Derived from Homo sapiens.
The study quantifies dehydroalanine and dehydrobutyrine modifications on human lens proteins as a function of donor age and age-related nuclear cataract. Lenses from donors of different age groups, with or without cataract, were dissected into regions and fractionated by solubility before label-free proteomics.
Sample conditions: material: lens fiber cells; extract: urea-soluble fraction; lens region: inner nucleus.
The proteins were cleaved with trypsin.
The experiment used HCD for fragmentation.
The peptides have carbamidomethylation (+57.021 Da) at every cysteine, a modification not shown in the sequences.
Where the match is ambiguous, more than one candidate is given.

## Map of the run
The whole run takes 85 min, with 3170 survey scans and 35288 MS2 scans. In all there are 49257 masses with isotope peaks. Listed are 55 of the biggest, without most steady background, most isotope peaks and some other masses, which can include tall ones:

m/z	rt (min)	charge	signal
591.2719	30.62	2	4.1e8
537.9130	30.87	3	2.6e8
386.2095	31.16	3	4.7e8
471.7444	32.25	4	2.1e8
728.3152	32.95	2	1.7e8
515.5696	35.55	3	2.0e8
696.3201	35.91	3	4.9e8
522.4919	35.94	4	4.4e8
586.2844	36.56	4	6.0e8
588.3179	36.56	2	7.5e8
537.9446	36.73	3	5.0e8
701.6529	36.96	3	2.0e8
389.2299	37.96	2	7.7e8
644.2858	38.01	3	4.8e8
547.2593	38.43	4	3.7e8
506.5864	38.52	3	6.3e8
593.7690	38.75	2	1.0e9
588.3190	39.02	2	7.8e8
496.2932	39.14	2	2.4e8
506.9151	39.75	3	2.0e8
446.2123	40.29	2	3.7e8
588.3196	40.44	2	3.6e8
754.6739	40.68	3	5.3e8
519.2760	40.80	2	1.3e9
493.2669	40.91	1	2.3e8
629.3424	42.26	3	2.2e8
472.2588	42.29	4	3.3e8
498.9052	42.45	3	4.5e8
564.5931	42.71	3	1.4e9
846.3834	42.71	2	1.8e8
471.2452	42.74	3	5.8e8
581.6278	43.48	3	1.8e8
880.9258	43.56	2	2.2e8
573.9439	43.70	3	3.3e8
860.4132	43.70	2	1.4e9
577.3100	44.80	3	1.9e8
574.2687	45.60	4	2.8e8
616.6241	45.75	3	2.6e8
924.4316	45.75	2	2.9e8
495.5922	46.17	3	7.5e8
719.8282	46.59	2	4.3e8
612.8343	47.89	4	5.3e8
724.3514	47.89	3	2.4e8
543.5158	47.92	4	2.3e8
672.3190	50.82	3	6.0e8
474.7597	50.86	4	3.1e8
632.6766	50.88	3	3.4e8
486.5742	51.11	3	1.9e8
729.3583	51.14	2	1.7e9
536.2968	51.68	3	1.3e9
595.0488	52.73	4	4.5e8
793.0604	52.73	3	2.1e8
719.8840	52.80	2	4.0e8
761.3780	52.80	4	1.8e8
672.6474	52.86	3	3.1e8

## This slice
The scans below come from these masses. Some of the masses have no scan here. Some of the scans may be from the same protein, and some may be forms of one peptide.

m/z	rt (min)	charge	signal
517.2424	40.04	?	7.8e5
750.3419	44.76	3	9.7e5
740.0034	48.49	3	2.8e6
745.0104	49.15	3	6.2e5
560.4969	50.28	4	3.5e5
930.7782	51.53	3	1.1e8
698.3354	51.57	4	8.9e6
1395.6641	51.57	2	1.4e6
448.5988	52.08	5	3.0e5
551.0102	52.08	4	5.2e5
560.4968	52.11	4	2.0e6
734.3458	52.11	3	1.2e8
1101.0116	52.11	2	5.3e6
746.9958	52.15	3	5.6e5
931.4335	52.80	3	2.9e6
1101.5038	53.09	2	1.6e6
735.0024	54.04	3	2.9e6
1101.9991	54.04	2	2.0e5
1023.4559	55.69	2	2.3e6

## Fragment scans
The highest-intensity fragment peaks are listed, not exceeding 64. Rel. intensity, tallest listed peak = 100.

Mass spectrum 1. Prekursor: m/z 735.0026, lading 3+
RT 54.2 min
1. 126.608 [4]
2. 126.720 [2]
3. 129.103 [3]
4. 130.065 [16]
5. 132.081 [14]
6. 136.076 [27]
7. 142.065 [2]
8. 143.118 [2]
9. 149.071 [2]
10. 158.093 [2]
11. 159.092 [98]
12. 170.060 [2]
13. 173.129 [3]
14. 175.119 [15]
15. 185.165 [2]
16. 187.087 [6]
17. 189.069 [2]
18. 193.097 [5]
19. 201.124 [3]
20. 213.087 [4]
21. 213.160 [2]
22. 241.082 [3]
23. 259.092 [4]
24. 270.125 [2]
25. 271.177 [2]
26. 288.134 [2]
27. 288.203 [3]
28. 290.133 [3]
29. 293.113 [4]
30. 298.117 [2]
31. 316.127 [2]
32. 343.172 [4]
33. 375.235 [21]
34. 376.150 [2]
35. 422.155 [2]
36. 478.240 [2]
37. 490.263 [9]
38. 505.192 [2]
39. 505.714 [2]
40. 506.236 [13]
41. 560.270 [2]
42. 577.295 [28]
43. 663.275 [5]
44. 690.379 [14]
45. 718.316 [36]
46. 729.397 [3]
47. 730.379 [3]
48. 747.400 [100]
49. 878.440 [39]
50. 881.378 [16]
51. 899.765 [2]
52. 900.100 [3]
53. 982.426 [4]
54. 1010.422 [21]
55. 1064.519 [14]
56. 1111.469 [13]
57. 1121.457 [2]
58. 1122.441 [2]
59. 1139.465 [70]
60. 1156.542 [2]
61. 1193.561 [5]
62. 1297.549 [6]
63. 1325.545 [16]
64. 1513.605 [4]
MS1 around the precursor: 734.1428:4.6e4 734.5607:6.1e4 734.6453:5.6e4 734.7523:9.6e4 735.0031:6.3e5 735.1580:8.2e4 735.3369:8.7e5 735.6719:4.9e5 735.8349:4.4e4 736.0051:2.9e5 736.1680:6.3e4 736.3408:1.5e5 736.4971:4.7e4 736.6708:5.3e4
Top candidate: RGEYPDYQ[+0.9840]Q[+0.9840]WMGLSDSIR
Confidence: 99%
From: Gamma-crystallin C (CRYGC, P07315) (or a close relative)
Peaks accounted for: 136.08 [Imm-Y], 158.09 [y_1-NH3], 159.09 [Imm-W], 173.13 [internal LS-CO], 175.12 [y_1], 189.07 [internal MG], 201.12 [internal LS], 213.09 [internal PD], 259.09 [internal Q[+0.9840]Q[+0.9840]], 271.18 [y_2-NH3], 288.13 [internal Q[+0.9840]W-CO], 288.20 [y_2], 293.11 [internal EY], 316.13 [internal Q[+0.9840]W], 343.17 [b_3], 375.24 [y_3], 376.15 [internal YPD], 422.16 [internal YQ[+0.9840]Q[+0.9840]], 478.24 [a_4], 490.26 [y_4], 505.19 [internal EYPD], 505.71 [b_8(2+)], 506.24 [b_4], 560.27 [y_5-NH3], 577.30 [y_5], 663.28 [b_10(2+)], 690.38 [y_6], 718.32 [b_6], 730.38 [y_7-NH3], 747.40 [y_7], 878.44 [y_8], 881.38 [b_7], 982.43 [a_8], 1010.42 [b_8], 1064.52 [y_9], 1111.47 [a_9], 1121.46 [b_9-H2O], 1122.44 [b_9-NH3], 1139.47 [b_9], 1193.56 [y_10], 1297.55 [a_10], 1325.55 [b_10], 1513.61 [b_12]

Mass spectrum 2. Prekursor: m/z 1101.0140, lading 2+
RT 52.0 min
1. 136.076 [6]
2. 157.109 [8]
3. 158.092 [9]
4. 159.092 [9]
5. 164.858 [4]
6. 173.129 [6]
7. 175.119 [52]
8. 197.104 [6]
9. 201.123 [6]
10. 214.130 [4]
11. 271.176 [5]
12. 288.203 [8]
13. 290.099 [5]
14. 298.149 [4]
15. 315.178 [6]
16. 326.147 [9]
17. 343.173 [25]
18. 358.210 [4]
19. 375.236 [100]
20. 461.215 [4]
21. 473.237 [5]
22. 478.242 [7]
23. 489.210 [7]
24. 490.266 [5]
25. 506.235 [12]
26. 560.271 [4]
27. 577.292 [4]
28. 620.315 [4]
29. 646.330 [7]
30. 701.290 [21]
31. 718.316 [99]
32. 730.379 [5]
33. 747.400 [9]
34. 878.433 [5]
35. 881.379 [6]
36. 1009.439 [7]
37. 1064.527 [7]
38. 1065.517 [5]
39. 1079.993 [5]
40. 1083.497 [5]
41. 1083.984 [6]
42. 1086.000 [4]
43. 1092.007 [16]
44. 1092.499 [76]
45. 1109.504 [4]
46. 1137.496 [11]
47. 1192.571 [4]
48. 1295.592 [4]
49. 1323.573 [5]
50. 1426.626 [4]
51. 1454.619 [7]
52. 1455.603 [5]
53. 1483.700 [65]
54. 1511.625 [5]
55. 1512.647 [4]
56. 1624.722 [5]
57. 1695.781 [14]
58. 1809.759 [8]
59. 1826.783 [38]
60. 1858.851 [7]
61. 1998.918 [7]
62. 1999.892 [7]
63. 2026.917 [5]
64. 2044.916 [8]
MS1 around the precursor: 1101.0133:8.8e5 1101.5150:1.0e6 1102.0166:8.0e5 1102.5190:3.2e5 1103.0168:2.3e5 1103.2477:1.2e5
Against scan 1, this peptide measures about 1.97 Da lighter. The peaks in common include that scan's y_1, y_2, y_3, y_4, y_5, y_7, y_8 and y_9. Shifted by that mass: that scan's b_9 to 1137.50, b_10 to 1323.57.
Top candidate: RGEYPDYQQWMGLSDSIR
Confidence: 99%
From: Gamma-crystallin C (CRYGC, P07315) (or a close relative)
Peaks accounted for: 136.08 [Imm-Y], 157.11 [y_1-H2O], 158.09 [y_1-NH3], 159.09 [Imm-W], 173.13 [internal LS-CO], 175.12 [y_1], 197.10 [b_2-NH3], 201.12 [internal LS], 214.13 [b_2], 271.18 [y_2-NH3], 288.20 [y_2], 290.10 [internal SDS], 315.18 [a_3], 326.15 [b_3-NH3], 343.17 [b_3], 358.21 [y_3-NH3], 375.24 [y_3], 473.24 [y_4-NH3], 478.24 [a_4], 489.21 [b_4-NH3], 490.27 [y_4], 506.24 [b_4], 560.27 [y_5-NH3], 577.29 [y_5], 701.29 [b_6-NH3], 718.32 [b_6], 730.38 [y_7-NH3], 747.40 [y_7], 878.43 [y_8], 881.38 [b_7], 1009.44 [b_8], 1064.53 [y_9], 1092.01 [precursor-H2O(2+)], 1092.50 [precursor-NH3(2+)], 1109.50 [a_9], 1137.50 [b_9], 1192.57 [y_10], 1323.57 [b_10], 1426.63 [a_11], 1454.62 [b_11], 1483.70 [y_12], 1624.72 [b_13], 1695.78 [y_14], 1809.76 [b_15-NH3], 1826.78 [b_15], 1858.85 [y_15], 2044.92 [y_17]

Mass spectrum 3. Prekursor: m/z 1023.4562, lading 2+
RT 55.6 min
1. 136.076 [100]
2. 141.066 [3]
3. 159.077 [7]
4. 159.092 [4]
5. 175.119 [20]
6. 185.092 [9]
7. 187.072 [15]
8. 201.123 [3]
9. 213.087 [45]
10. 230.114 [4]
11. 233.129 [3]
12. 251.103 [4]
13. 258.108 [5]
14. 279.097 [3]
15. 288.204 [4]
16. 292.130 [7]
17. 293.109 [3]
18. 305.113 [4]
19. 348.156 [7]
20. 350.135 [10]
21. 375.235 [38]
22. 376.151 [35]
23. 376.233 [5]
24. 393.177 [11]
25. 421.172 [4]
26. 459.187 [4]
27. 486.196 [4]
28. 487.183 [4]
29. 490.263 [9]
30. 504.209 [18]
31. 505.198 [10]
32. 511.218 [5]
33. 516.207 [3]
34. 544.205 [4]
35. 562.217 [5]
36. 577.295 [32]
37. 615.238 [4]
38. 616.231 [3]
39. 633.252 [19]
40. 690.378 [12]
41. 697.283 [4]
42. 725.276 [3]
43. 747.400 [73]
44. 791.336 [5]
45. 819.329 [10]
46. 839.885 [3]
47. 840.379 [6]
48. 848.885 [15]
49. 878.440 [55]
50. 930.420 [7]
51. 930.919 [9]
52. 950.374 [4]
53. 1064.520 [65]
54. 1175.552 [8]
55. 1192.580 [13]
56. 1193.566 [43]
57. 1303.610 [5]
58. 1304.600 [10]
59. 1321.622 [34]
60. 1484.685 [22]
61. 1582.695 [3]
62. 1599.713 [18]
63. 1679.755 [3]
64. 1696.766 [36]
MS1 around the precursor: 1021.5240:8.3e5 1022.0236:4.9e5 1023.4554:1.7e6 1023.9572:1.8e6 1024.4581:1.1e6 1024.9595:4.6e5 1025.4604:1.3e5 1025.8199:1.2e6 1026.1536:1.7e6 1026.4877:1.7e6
Compared with scan 1, the neutral mass is about 157.09 Da lighter. Recurring here: scan 1's y_3, y_4, y_5, y_6, y_7, y_8, y_9 and y_10.
Top candidate: GEYPDYQQ[+0.9840]WMGLSDSIR
Confidence: 65%
Lower-ranked matches: GEYPDYQ[+0.9840]QWMGLSDSIR (confidence 35%)
From: Gamma-crystallin C (CRYGC, P07315) (or a close relative)
Peaks accounted for (top candidate): 136.08 [Imm-Y], 159.08 [a_2], 159.09 [Imm-W], 175.12 [y_1], 185.09 [internal PD-CO], 187.07 [b_2], 201.12 [internal LS], 213.09 [internal PD], 230.11 [internal QQ[+0.9840]-CO], 251.10 [internal DY-CO], 258.11 [internal QQ[+0.9840]], 279.10 [internal DY], 288.20 [y_2], 292.13 [internal YQ], 350.14 [b_3], 375.24 [y_3], 376.15 [internal YPD], 421.17 [internal YQQ[+0.9840]], 490.26 [y_4], 504.21 [internal PDYQ], 544.21 [b_5-H2O], 562.22 [b_5], 577.30 [y_5], 633.25 [internal PDYQQ[+0.9840]], 690.38 [y_6], 697.28 [a_6], 725.28 [b_6], 747.40 [y_7], 819.33 [internal PDYQQ[+0.9840]W], 839.89 [y_14-H2O(2+)], 840.38 [y_14-NH3(2+)], 848.89 [y_14(2+)], 878.44 [y_8], 930.42 [y_15(2+)], 930.92 [y_15(2+)+i], 1064.52 [y_9], 1175.55 [y_10-H2O], 1193.57 [y_10], 1303.61 [y_11-H2O], 1304.60 [y_11-NH3], 1321.62 [y_11], 1484.69 [y_12], 1582.70 [y_13-NH3], 1599.71 [y_13], 1696.77 [y_14]

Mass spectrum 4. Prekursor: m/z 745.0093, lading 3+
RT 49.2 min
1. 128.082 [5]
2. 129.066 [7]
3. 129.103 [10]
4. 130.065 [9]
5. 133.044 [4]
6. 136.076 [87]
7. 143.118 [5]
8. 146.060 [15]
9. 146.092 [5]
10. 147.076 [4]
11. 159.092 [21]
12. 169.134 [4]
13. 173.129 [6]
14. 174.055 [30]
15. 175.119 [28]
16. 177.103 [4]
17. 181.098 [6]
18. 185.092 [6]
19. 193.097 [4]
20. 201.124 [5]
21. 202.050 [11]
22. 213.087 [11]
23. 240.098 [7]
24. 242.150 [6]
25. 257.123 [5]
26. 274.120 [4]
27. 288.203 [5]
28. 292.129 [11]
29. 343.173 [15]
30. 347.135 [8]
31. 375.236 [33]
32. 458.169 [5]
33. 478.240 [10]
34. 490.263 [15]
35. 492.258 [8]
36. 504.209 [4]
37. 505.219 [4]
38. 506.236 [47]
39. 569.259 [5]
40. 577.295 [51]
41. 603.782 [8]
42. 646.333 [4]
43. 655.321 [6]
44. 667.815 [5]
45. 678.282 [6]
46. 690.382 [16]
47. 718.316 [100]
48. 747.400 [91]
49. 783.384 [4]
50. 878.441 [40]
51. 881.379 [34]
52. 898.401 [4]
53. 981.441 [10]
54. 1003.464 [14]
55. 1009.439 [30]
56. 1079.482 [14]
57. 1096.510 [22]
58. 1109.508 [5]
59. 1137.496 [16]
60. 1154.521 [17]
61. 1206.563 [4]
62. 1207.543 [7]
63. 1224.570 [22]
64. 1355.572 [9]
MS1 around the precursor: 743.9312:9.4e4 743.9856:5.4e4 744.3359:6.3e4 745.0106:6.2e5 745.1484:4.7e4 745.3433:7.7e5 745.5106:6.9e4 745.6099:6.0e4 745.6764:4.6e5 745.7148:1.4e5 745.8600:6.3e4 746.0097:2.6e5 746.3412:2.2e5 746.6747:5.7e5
Relative to scan 2, the neutral mass is about 31.99 Da heavier. Recurring here: scan 2's b_9, y_1, y_2, y_3, y_4, y_5, y_7 and y_8. Shifted by that mass: that scan's b_10 to 1355.57, y_9 to 1096.51, y_10 to 1224.57.
Top candidate: RGEYPDYQQW[+31.9898]MGLSDSIR
Confidence: 90%
From: Gamma-crystallin C (CRYGC, P07315) (or a close relative)
Peaks accounted for: 136.08 [Imm-Y], 159.09 [Imm-W], 173.13 [internal LS-CO], 175.12 [y_1], 185.09 [internal PD-CO], 201.12 [internal LS], 213.09 [internal PD], 257.12 [internal QQ], 288.20 [y_2], 292.13 [internal YQ], 343.17 [b_3], 347.14 [internal QW[+31.9898]], 375.24 [y_3], 478.24 [a_4], 490.26 [y_4], 504.21 [internal PDYQ], 505.22 [b_8(2+)], 506.24 [b_4], 577.30 [y_5], 603.78 [y_10-H2O(2+)], 667.82 [y_11-H2O(2+)], 678.28 [b_10(2+)], 690.38 [y_6], 718.32 [b_6], 747.40 [y_7], 878.44 [y_8], 881.38 [b_7], 981.44 [a_8], 1009.44 [b_8], 1079.48 [y_9-NH3], 1096.51 [y_9], 1109.51 [a_9], 1137.50 [b_9], 1206.56 [y_10-H2O], 1207.54 [y_10-NH3], 1224.57 [y_10], 1355.57 [b_10]

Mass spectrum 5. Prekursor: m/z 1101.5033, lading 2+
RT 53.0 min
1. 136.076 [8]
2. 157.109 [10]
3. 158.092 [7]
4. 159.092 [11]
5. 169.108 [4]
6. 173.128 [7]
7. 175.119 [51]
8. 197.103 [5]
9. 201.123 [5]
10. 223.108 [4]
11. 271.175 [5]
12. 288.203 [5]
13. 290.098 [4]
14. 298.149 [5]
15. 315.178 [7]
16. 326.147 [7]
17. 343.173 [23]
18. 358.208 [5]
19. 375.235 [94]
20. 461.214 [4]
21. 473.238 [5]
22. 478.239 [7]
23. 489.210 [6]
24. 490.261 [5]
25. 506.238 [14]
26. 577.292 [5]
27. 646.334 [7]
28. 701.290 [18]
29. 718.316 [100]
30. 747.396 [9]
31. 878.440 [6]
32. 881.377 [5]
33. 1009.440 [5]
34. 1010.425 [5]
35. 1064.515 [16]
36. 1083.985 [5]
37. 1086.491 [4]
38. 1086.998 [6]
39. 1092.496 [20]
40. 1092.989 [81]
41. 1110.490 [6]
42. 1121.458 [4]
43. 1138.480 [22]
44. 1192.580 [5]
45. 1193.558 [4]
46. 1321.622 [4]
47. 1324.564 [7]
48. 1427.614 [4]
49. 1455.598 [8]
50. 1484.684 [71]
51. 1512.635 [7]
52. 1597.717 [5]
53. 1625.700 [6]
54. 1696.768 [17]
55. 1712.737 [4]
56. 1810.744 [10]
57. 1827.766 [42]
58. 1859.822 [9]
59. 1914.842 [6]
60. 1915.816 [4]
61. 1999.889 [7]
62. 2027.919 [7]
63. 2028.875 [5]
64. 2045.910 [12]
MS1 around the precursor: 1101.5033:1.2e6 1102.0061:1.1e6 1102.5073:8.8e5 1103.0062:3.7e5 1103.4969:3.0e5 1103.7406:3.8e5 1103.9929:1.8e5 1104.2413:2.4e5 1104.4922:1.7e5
Compared with scan 1, this peptide measures about 0.99 Da lighter. Recurring here: that scan's y_2, y_3, y_4, y_5, y_7, y_8, y_9 and y_10. Moved by the same mass: that scan's b_8 to 1009.44, b_9 to 1138.48, b_10 to 1324.56, b_12 to 1512.64.
Top candidate: RGEYPDYQQ[+0.9840]WMGLSDSIR
Confidence: 60%
Lower-ranked matches: RGEYPDYQ[+0.9840]QWMGLSDSIR (confidence 40%)
From: Gamma-crystallin C (CRYGC, P07315) (or a close relative)
Peaks accounted for (top candidate): 136.08 [Imm-Y], 157.11 [y_1-H2O], 158.09 [y_1-NH3], 159.09 [Imm-W], 173.13 [internal LS-CO], 175.12 [y_1], 197.10 [b_2-NH3], 201.12 [internal LS], 271.18 [y_2-NH3], 288.20 [y_2], 290.10 [internal SDS], 315.18 [a_3], 326.15 [b_3-NH3], 343.17 [b_3], 358.21 [y_3-NH3], 375.24 [y_3], 473.24 [y_4-NH3], 478.24 [a_4], 489.21 [b_4-NH3], 490.26 [y_4], 506.24 [b_4], 577.29 [y_5], 701.29 [b_6-NH3], 718.32 [b_6], 747.40 [y_7], 878.44 [y_8], 881.38 [b_7], 1009.44 [b_8], 1064.52 [y_9], 1092.50 [precursor-H2O(2+)], 1092.99 [precursor-NH3(2+)], 1110.49 [a_9], 1121.46 [b_9-NH3], 1138.48 [b_9], 1193.56 [y_10], 1321.62 [y_11], 1324.56 [b_10], 1427.61 [a_11], 1455.60 [b_11], 1484.68 [y_12], 1512.64 [b_12], 1597.72 [a_13], 1625.70 [b_13], 1696.77 [y_14], 1712.74 [b_14], 1810.74 [b_15-NH3], 1827.77 [b_15], 1859.82 [y_15], 2028.88 [y_17-NH3], 2045.91 [y_17]

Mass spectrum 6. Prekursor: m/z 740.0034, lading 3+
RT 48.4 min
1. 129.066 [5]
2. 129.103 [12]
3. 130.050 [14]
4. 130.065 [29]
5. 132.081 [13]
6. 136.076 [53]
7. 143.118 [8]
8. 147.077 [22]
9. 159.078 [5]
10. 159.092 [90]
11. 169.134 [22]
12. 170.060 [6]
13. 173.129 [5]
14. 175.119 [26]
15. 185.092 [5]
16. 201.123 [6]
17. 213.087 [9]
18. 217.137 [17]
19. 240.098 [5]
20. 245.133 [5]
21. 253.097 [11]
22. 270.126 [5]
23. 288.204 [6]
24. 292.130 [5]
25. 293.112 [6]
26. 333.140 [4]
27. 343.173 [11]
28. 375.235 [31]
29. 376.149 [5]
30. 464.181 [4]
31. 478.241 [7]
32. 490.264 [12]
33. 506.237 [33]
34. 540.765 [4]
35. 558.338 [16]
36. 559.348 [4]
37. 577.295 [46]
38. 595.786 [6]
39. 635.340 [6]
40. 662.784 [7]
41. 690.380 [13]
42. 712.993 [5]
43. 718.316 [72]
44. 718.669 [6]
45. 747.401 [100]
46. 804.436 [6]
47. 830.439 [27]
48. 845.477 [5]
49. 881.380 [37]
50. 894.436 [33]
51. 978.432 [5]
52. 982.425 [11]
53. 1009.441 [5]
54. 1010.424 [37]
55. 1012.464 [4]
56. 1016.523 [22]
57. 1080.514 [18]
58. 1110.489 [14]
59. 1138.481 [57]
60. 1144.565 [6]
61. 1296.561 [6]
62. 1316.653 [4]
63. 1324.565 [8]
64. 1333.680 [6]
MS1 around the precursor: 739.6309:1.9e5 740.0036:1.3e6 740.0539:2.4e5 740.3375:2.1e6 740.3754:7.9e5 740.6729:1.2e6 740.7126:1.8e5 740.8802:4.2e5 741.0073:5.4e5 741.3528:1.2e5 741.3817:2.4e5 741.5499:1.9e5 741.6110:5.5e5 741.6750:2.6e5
Compared with scan 1, this peptide measures about 15.00 Da heavier. The peaks in common include scan 1's b_8, y_1, y_2, y_3, y_4, y_5, y_6 and y_7.
Top candidate: RGEYPDYQ[+0.9840]QWM[+15.9949]GLSDSIR
Confidence: 80%
Lower-ranked matches: RGEYPDYQQ[+0.9840]WM[+15.9949]GLSDSIR (confidence 20%)
From: Gamma-crystallin C (CRYGC, P07315) (or a close relative)
Peaks accounted for (top candidate): 136.08 [Imm-Y], 159.09 [Imm-W], 173.13 [internal LS-CO], 175.12 [y_1], 185.09 [internal PD-CO], 201.12 [internal LS], 213.09 [internal PD], 288.20 [y_2], 293.11 [internal EY], 343.17 [b_3], 375.24 [y_3], 376.15 [internal YPD], 478.24 [a_4], 490.26 [y_4], 506.24 [b_4], 540.77 [y_9(2+)], 577.30 [y_5], 595.79 [y_10-H2O(2+)], 662.78 [b_10(2+)], 690.38 [y_6], 718.32 [b_6], 718.67 [precursor-CH4SO(3+)], 747.40 [y_7], 830.44 [y_8-CH4SO], 881.38 [b_7], 894.44 [y_8], 982.43 [a_8], 1010.42 [b_8], 1016.52 [y_9-CH4SO], 1080.51 [y_9], 1110.49 [a_9], 1138.48 [b_9], 1296.56 [a_10], 1324.57 [b_10]

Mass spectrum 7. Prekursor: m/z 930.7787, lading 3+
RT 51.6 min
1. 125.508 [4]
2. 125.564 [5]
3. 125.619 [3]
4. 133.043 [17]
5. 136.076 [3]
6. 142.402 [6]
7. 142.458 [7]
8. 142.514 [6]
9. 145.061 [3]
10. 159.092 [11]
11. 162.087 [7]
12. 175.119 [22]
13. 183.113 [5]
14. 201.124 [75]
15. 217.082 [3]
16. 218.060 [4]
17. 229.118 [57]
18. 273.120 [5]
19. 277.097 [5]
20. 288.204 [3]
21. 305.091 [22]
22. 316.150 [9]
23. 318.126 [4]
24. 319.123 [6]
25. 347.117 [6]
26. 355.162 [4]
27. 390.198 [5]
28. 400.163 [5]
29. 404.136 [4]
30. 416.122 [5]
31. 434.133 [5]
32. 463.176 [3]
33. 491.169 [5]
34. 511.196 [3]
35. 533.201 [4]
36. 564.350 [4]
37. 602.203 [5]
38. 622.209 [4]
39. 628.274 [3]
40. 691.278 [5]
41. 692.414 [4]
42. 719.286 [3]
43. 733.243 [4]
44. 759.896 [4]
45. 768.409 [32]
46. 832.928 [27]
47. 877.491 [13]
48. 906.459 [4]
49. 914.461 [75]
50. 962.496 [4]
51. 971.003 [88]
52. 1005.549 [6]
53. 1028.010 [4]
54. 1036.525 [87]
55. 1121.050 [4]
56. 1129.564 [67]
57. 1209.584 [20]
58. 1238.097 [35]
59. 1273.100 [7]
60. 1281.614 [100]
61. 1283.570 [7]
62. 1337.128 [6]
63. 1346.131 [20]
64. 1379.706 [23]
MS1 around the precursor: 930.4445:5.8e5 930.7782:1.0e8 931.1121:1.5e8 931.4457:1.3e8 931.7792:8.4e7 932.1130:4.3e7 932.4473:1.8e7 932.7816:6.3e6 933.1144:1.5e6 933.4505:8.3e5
Top candidate: VESGCWMLYERPNYQGQQYLLR
Confidence: 99%
From: Gamma-crystallin C (CRYGC, P07315)
Peaks accounted for: 133.04 [Imm-C(cam)], 136.08 [Imm-Y], 145.06 [internal SG], 159.09 [Imm-W], 175.12 [y_1], 201.12 [a_2], 217.08 [internal ES], 218.06 [internal GC], 229.12 [b_2], 288.20 [y_2], 305.09 [internal SGC], 316.15 [b_3], 318.13 [internal WM], 319.12 [internal CW-CO], 347.12 [internal CW], 355.16 [b_4-H2O], 434.13 [internal ESGC], 491.17 [internal SGCW], 533.20 [b_5], 564.35 [y_4], 692.41 [y_5], 719.29 [b_6], 759.90 [y_12-NH3(2+)], 768.41 [y_12(2+)], 832.93 [y_13(2+)], 877.49 [y_7], 914.46 [y_14(2+)], 962.50 [y_15-NH3(2+)], 971.00 [y_15(2+)], 1005.55 [y_8], 1028.01 [y_16-NH3(2+)], 1036.53 [y_16(2+)], 1121.05 [y_17-NH3(2+)], 1129.56 [y_17(2+)], 1209.58 [y_18(2+)], 1238.10 [y_19(2+)], 1273.10 [y_20-NH3(2+)], 1281.61 [y_20(2+)], 1337.13 [y_21-H2O(2+)], 1346.13 [y_21(2+)], 1379.71 [y_11]

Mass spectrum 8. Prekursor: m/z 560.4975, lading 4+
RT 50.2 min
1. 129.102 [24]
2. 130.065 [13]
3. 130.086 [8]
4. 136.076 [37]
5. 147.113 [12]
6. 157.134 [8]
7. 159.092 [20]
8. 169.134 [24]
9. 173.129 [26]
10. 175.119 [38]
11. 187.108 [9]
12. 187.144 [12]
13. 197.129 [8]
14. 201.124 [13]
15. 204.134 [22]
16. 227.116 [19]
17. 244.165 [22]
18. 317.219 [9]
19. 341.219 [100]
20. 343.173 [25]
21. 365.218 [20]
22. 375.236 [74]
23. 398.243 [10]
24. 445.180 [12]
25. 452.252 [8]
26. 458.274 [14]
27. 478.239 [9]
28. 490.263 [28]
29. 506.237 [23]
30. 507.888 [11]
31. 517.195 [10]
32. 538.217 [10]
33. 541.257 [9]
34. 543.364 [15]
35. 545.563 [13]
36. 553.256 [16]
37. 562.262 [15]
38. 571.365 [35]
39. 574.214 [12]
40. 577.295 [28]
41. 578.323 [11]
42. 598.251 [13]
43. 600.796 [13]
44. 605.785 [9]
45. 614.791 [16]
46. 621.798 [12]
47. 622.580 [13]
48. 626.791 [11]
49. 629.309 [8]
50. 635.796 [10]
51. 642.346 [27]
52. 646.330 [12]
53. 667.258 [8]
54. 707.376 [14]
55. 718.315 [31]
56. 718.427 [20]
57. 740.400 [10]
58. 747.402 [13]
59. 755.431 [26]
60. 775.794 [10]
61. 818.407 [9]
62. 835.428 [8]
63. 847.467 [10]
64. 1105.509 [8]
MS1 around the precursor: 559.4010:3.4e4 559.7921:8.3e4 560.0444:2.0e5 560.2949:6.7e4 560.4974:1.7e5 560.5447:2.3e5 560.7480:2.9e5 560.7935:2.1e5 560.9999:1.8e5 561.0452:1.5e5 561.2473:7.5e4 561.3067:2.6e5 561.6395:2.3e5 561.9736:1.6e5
Top candidate: RGEYPDYQQWMGLSDSIR with a calcium ion in place of two protons (+37.947 Da) (unlocalised)
Confidence: 40%
From: Gamma-crystallin C (CRYGC, P07315) (or a close relative), if the peptide is right
Peaks accounted for: 136.08 [Imm-Y], 159.09 [Imm-W], 175.12 [y_1], 343.17 [b_3], 375.24 [y_3], 478.24 [a_4], 490.26 [y_4], 506.24 [b_4], 577.30 [y_5], 747.40 [y_7]

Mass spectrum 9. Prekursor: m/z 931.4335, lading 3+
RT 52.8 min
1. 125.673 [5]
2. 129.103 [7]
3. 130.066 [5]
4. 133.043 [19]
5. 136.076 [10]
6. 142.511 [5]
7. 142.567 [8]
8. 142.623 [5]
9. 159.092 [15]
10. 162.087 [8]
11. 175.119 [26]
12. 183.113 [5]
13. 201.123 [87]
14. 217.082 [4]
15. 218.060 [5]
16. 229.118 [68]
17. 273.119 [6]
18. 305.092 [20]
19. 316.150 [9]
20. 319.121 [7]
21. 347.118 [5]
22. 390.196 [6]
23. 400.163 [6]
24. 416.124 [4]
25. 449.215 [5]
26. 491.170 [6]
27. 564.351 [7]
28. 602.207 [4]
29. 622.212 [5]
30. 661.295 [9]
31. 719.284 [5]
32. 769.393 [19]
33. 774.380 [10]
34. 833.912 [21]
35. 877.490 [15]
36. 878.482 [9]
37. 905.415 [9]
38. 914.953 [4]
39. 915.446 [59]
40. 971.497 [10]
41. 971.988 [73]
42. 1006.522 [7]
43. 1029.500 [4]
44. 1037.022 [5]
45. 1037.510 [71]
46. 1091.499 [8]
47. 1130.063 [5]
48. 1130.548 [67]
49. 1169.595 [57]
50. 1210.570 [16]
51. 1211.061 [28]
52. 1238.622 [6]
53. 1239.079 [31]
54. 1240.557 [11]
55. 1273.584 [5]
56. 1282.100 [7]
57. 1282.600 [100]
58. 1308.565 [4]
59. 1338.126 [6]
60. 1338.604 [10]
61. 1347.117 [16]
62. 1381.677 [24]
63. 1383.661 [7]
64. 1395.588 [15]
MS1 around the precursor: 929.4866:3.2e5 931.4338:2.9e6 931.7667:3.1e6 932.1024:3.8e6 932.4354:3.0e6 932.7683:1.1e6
Compared with scan 7, the neutral mass is about 1.96 Da heavier. Shared peaks include scan 7's b_2, b_3, b_6, y_1, y_4 and y_7. Moved by the same mass, divided by the ion's charge: that scan's y_11 to 1381.68, y_12(2+) to 769.39, y_13(2+) to 833.91, y_14(2+) to 915.45, y_15(2+) to 971.99.
Top candidate: VESGCWMLYERPN[+0.9840]YQ[+0.9840]GQQYLLR
Confidence: 90%
From: Gamma-crystallin C (CRYGC, P07315)
Peaks accounted for: 133.04 [Imm-C(cam)], 136.08 [Imm-Y], 159.09 [Imm-W], 175.12 [y_1], 201.12 [a_2], 217.08 [internal ES], 218.06 [internal GC], 229.12 [b_2], 305.09 [internal SGC], 316.15 [b_3], 319.12 [internal CW-CO], 347.12 [internal CW], 449.22 [internal YER], 491.17 [internal SGCW], 564.35 [y_4], 719.28 [b_6], 769.39 [y_12(2+)], 833.91 [y_13(2+)], 877.49 [y_7], 915.45 [y_14(2+)], 971.99 [y_15(2+)], 1037.51 [y_16(2+)], 1130.55 [y_17(2+)], 1169.60 [y_9], 1210.57 [y_18(2+)], 1239.08 [y_19(2+)], 1273.58 [y_20-H2O(2+)], 1282.60 [y_20(2+)], 1338.60 [y_21-NH3(2+)], 1347.12 [y_21(2+)], 1381.68 [y_11]

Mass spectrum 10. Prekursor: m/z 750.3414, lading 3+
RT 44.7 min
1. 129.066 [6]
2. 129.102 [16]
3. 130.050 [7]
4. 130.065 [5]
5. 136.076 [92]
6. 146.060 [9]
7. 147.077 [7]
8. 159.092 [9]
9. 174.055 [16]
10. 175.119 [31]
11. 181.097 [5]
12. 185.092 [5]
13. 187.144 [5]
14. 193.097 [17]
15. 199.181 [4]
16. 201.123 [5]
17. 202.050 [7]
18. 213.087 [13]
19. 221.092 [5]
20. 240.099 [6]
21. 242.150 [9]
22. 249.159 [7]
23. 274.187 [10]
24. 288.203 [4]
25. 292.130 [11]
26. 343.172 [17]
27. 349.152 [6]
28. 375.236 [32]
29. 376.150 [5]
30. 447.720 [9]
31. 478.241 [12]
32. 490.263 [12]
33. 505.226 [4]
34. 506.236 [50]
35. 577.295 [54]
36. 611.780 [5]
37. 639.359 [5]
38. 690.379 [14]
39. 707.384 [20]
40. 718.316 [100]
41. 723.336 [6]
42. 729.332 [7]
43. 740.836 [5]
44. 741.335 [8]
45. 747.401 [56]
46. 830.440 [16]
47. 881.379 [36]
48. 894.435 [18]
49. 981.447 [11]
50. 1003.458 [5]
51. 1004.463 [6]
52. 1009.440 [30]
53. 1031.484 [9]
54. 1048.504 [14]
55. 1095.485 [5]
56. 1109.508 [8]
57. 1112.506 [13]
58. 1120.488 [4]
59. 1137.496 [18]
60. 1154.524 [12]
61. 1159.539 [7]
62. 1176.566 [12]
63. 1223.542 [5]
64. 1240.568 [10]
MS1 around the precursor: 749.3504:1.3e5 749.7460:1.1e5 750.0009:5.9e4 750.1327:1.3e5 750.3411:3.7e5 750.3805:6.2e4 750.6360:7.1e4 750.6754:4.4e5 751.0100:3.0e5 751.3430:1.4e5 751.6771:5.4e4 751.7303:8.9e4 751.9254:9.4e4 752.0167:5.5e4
Compared with scan 4, the neutral mass is about 16.00 Da heavier. Recurring here: scan 4's b_9, y_1, y_2, y_3, y_4, y_5, y_6 and y_7. Shifted by that mass: scan 4's y_8 to 894.44, y_9 to 1112.51, y_10 to 1240.57.
Top candidate: RGEYPDYQQW[+31.9898]M[+15.9949]GLSDSIR
Confidence: 90%
From: Gamma-crystallin C (CRYGC, P07315) (or a close relative)
Peaks accounted for: 136.08 [Imm-Y], 159.09 [Imm-W], 175.12 [y_1], 185.09 [internal PD-CO], 201.12 [internal LS], 213.09 [internal PD], 288.20 [y_2], 292.13 [internal YQ], 343.17 [b_3], 375.24 [y_3], 376.15 [internal YPD], 447.72 [y_8(2+)], 478.24 [a_4], 490.26 [y_4], 505.23 [b_8(2+)], 506.24 [b_4], 577.30 [y_5], 611.78 [y_10-H2O(2+)], 690.38 [y_6], 718.32 [b_6], 747.40 [y_7], 830.44 [y_8-CH4SO], 881.38 [b_7], 894.44 [y_8], 981.45 [a_8], 1009.44 [b_8], 1048.50 [y_9-CH4SO], 1095.49 [y_9-NH3], 1109.51 [a_9], 1112.51 [y_9], 1137.50 [b_9], 1176.57 [y_10-CH4SO], 1223.54 [y_10-NH3], 1240.57 [y_10]

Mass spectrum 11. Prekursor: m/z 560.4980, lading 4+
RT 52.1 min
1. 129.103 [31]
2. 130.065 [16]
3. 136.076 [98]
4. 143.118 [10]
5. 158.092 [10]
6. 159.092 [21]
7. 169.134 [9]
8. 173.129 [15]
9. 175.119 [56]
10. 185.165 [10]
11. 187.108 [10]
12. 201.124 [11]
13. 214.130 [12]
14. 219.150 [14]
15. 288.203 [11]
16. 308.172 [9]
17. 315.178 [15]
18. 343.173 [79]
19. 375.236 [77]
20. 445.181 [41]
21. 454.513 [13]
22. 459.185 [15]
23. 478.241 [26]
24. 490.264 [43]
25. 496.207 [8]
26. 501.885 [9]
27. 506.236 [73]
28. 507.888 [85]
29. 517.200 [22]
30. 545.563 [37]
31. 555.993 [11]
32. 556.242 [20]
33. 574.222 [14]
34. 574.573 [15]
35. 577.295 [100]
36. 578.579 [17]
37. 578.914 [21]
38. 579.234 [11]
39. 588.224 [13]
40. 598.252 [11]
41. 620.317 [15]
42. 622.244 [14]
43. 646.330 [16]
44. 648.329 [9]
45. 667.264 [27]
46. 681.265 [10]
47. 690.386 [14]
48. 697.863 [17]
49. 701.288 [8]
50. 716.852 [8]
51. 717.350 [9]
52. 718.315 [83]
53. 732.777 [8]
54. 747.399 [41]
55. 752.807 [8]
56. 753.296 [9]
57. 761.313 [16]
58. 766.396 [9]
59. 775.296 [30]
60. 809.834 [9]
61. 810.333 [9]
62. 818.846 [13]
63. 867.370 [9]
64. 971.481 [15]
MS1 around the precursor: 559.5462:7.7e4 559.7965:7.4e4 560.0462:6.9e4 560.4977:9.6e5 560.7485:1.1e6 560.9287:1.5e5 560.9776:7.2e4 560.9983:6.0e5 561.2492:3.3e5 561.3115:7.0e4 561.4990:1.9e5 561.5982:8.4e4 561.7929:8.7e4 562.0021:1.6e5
Compared with scan 2, the neutral mass is about 37.95 Da heavier. The peaks in common include that scan's b_3, b_4, y_1, y_2, y_3, y_4, y_5 and y_7.
Top candidate: RGEYPDYQQWMGLSDSIR with a potassium ion in place of a proton (+37.956 Da) (unlocalised)
Confidence: 90%
From: Gamma-crystallin C (CRYGC, P07315) (or a close relative)
Peaks accounted for: 136.08 [Imm-Y], 158.09 [y_1-NH3], 159.09 [Imm-W], 173.13 [internal LS-CO], 175.12 [y_1], 201.12 [internal LS], 214.13 [b_2], 288.20 [y_2], 315.18 [a_3], 343.17 [b_3], 375.24 [y_3], 478.24 [a_4], 490.26 [y_4], 506.24 [b_4], 555.99 [precursor-H2O(4+)], 556.24 [precursor-NH3(4+)], 577.30 [y_5], 681.27 [b_10(2+)], 690.39 [y_6], 747.40 [y_7], 775.30 [b_12(2+)], 809.83 [y_13-H2O(2+)], 810.33 [y_13-NH3(2+)], 818.85 [y_13(2+)], 867.37 [y_14(2+)]

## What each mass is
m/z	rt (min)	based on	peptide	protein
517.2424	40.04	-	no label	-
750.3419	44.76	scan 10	RGEYPDYQQW[+31.9898]M[+15.9949]GLSDSIR	CRYGC (or a close relative)
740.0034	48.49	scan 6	RGEYPDYQ[+0.9840]QWM[+15.9949]GLSDSIR (site uncertain)	CRYGC (or a close relative)
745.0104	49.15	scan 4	RGEYPDYQQW[+31.9898]MGLSDSIR	CRYGC (or a close relative)
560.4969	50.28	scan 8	RGEYPDYQQWMGLSDSIR with a calcium ion in place of two protons (+37.947 Da) (unlocalised) (only a guess)	CRYGC (or a close relative), if the peptide is right
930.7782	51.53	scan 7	VESGCWMLYERPNYQGQQYLLR	CRYGC
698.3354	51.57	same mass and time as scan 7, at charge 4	VESGCWMLYERPNYQGQQYLLR	CRYGC
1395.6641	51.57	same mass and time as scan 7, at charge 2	VESGCWMLYERPNYQGQQYLLR	CRYGC
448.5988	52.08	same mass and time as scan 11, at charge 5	RGEYPDYQQWMGLSDSIR + a potassium ion in place of a proton (+37.956 Da) (site open)	CRYGC (or a close relative)
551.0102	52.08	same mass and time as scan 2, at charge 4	RGEYPDYQQWMGLSDSIR	CRYGC (or a close relative)
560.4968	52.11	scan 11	RGEYPDYQQWMGLSDSIR with a potassium ion in place of a proton (+37.956 Da) (unlocalised)	CRYGC (or a close relative)
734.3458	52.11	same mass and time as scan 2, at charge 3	RGEYPDYQQWMGLSDSIR	CRYGC (or a close relative)
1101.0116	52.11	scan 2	RGEYPDYQQWMGLSDSIR	CRYGC (or a close relative)
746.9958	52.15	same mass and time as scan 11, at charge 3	RGEYPDYQQWMGLSDSIR with a potassium ion in place of a proton (+37.956 Da) (unlocalised)	CRYGC (or a close relative)
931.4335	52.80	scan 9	VESGCWMLYERPN[+0.9840]YQ[+0.9840]GQQYLLR	CRYGC
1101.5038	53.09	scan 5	RGEYPDYQQ[+0.9840]WMGLSDSIR (site uncertain)	CRYGC (or a close relative)
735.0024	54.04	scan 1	RGEYPDYQ[+0.9840]Q[+0.9840]WMGLSDSIR	CRYGC (or a close relative)
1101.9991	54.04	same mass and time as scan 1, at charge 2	RGEYPDYQ[+0.9840]Q[+0.9840]WMGLSDSIR	CRYGC (or a close relative)
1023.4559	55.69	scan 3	GEYPDYQQ[+0.9840]WMGLSDSIR (site uncertain)	CRYGC (or a close relative)

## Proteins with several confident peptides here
- Scans 1, 2, 3, 4, 5, 6, 7, 9, 10 and 11: 3 peptides of Gamma-crystallin C (CRYGC, P07315). These scans cover residues 38-77 of its 174 residues. 2 of the peptides could also come from a close relative. Scan 8 may belong here too.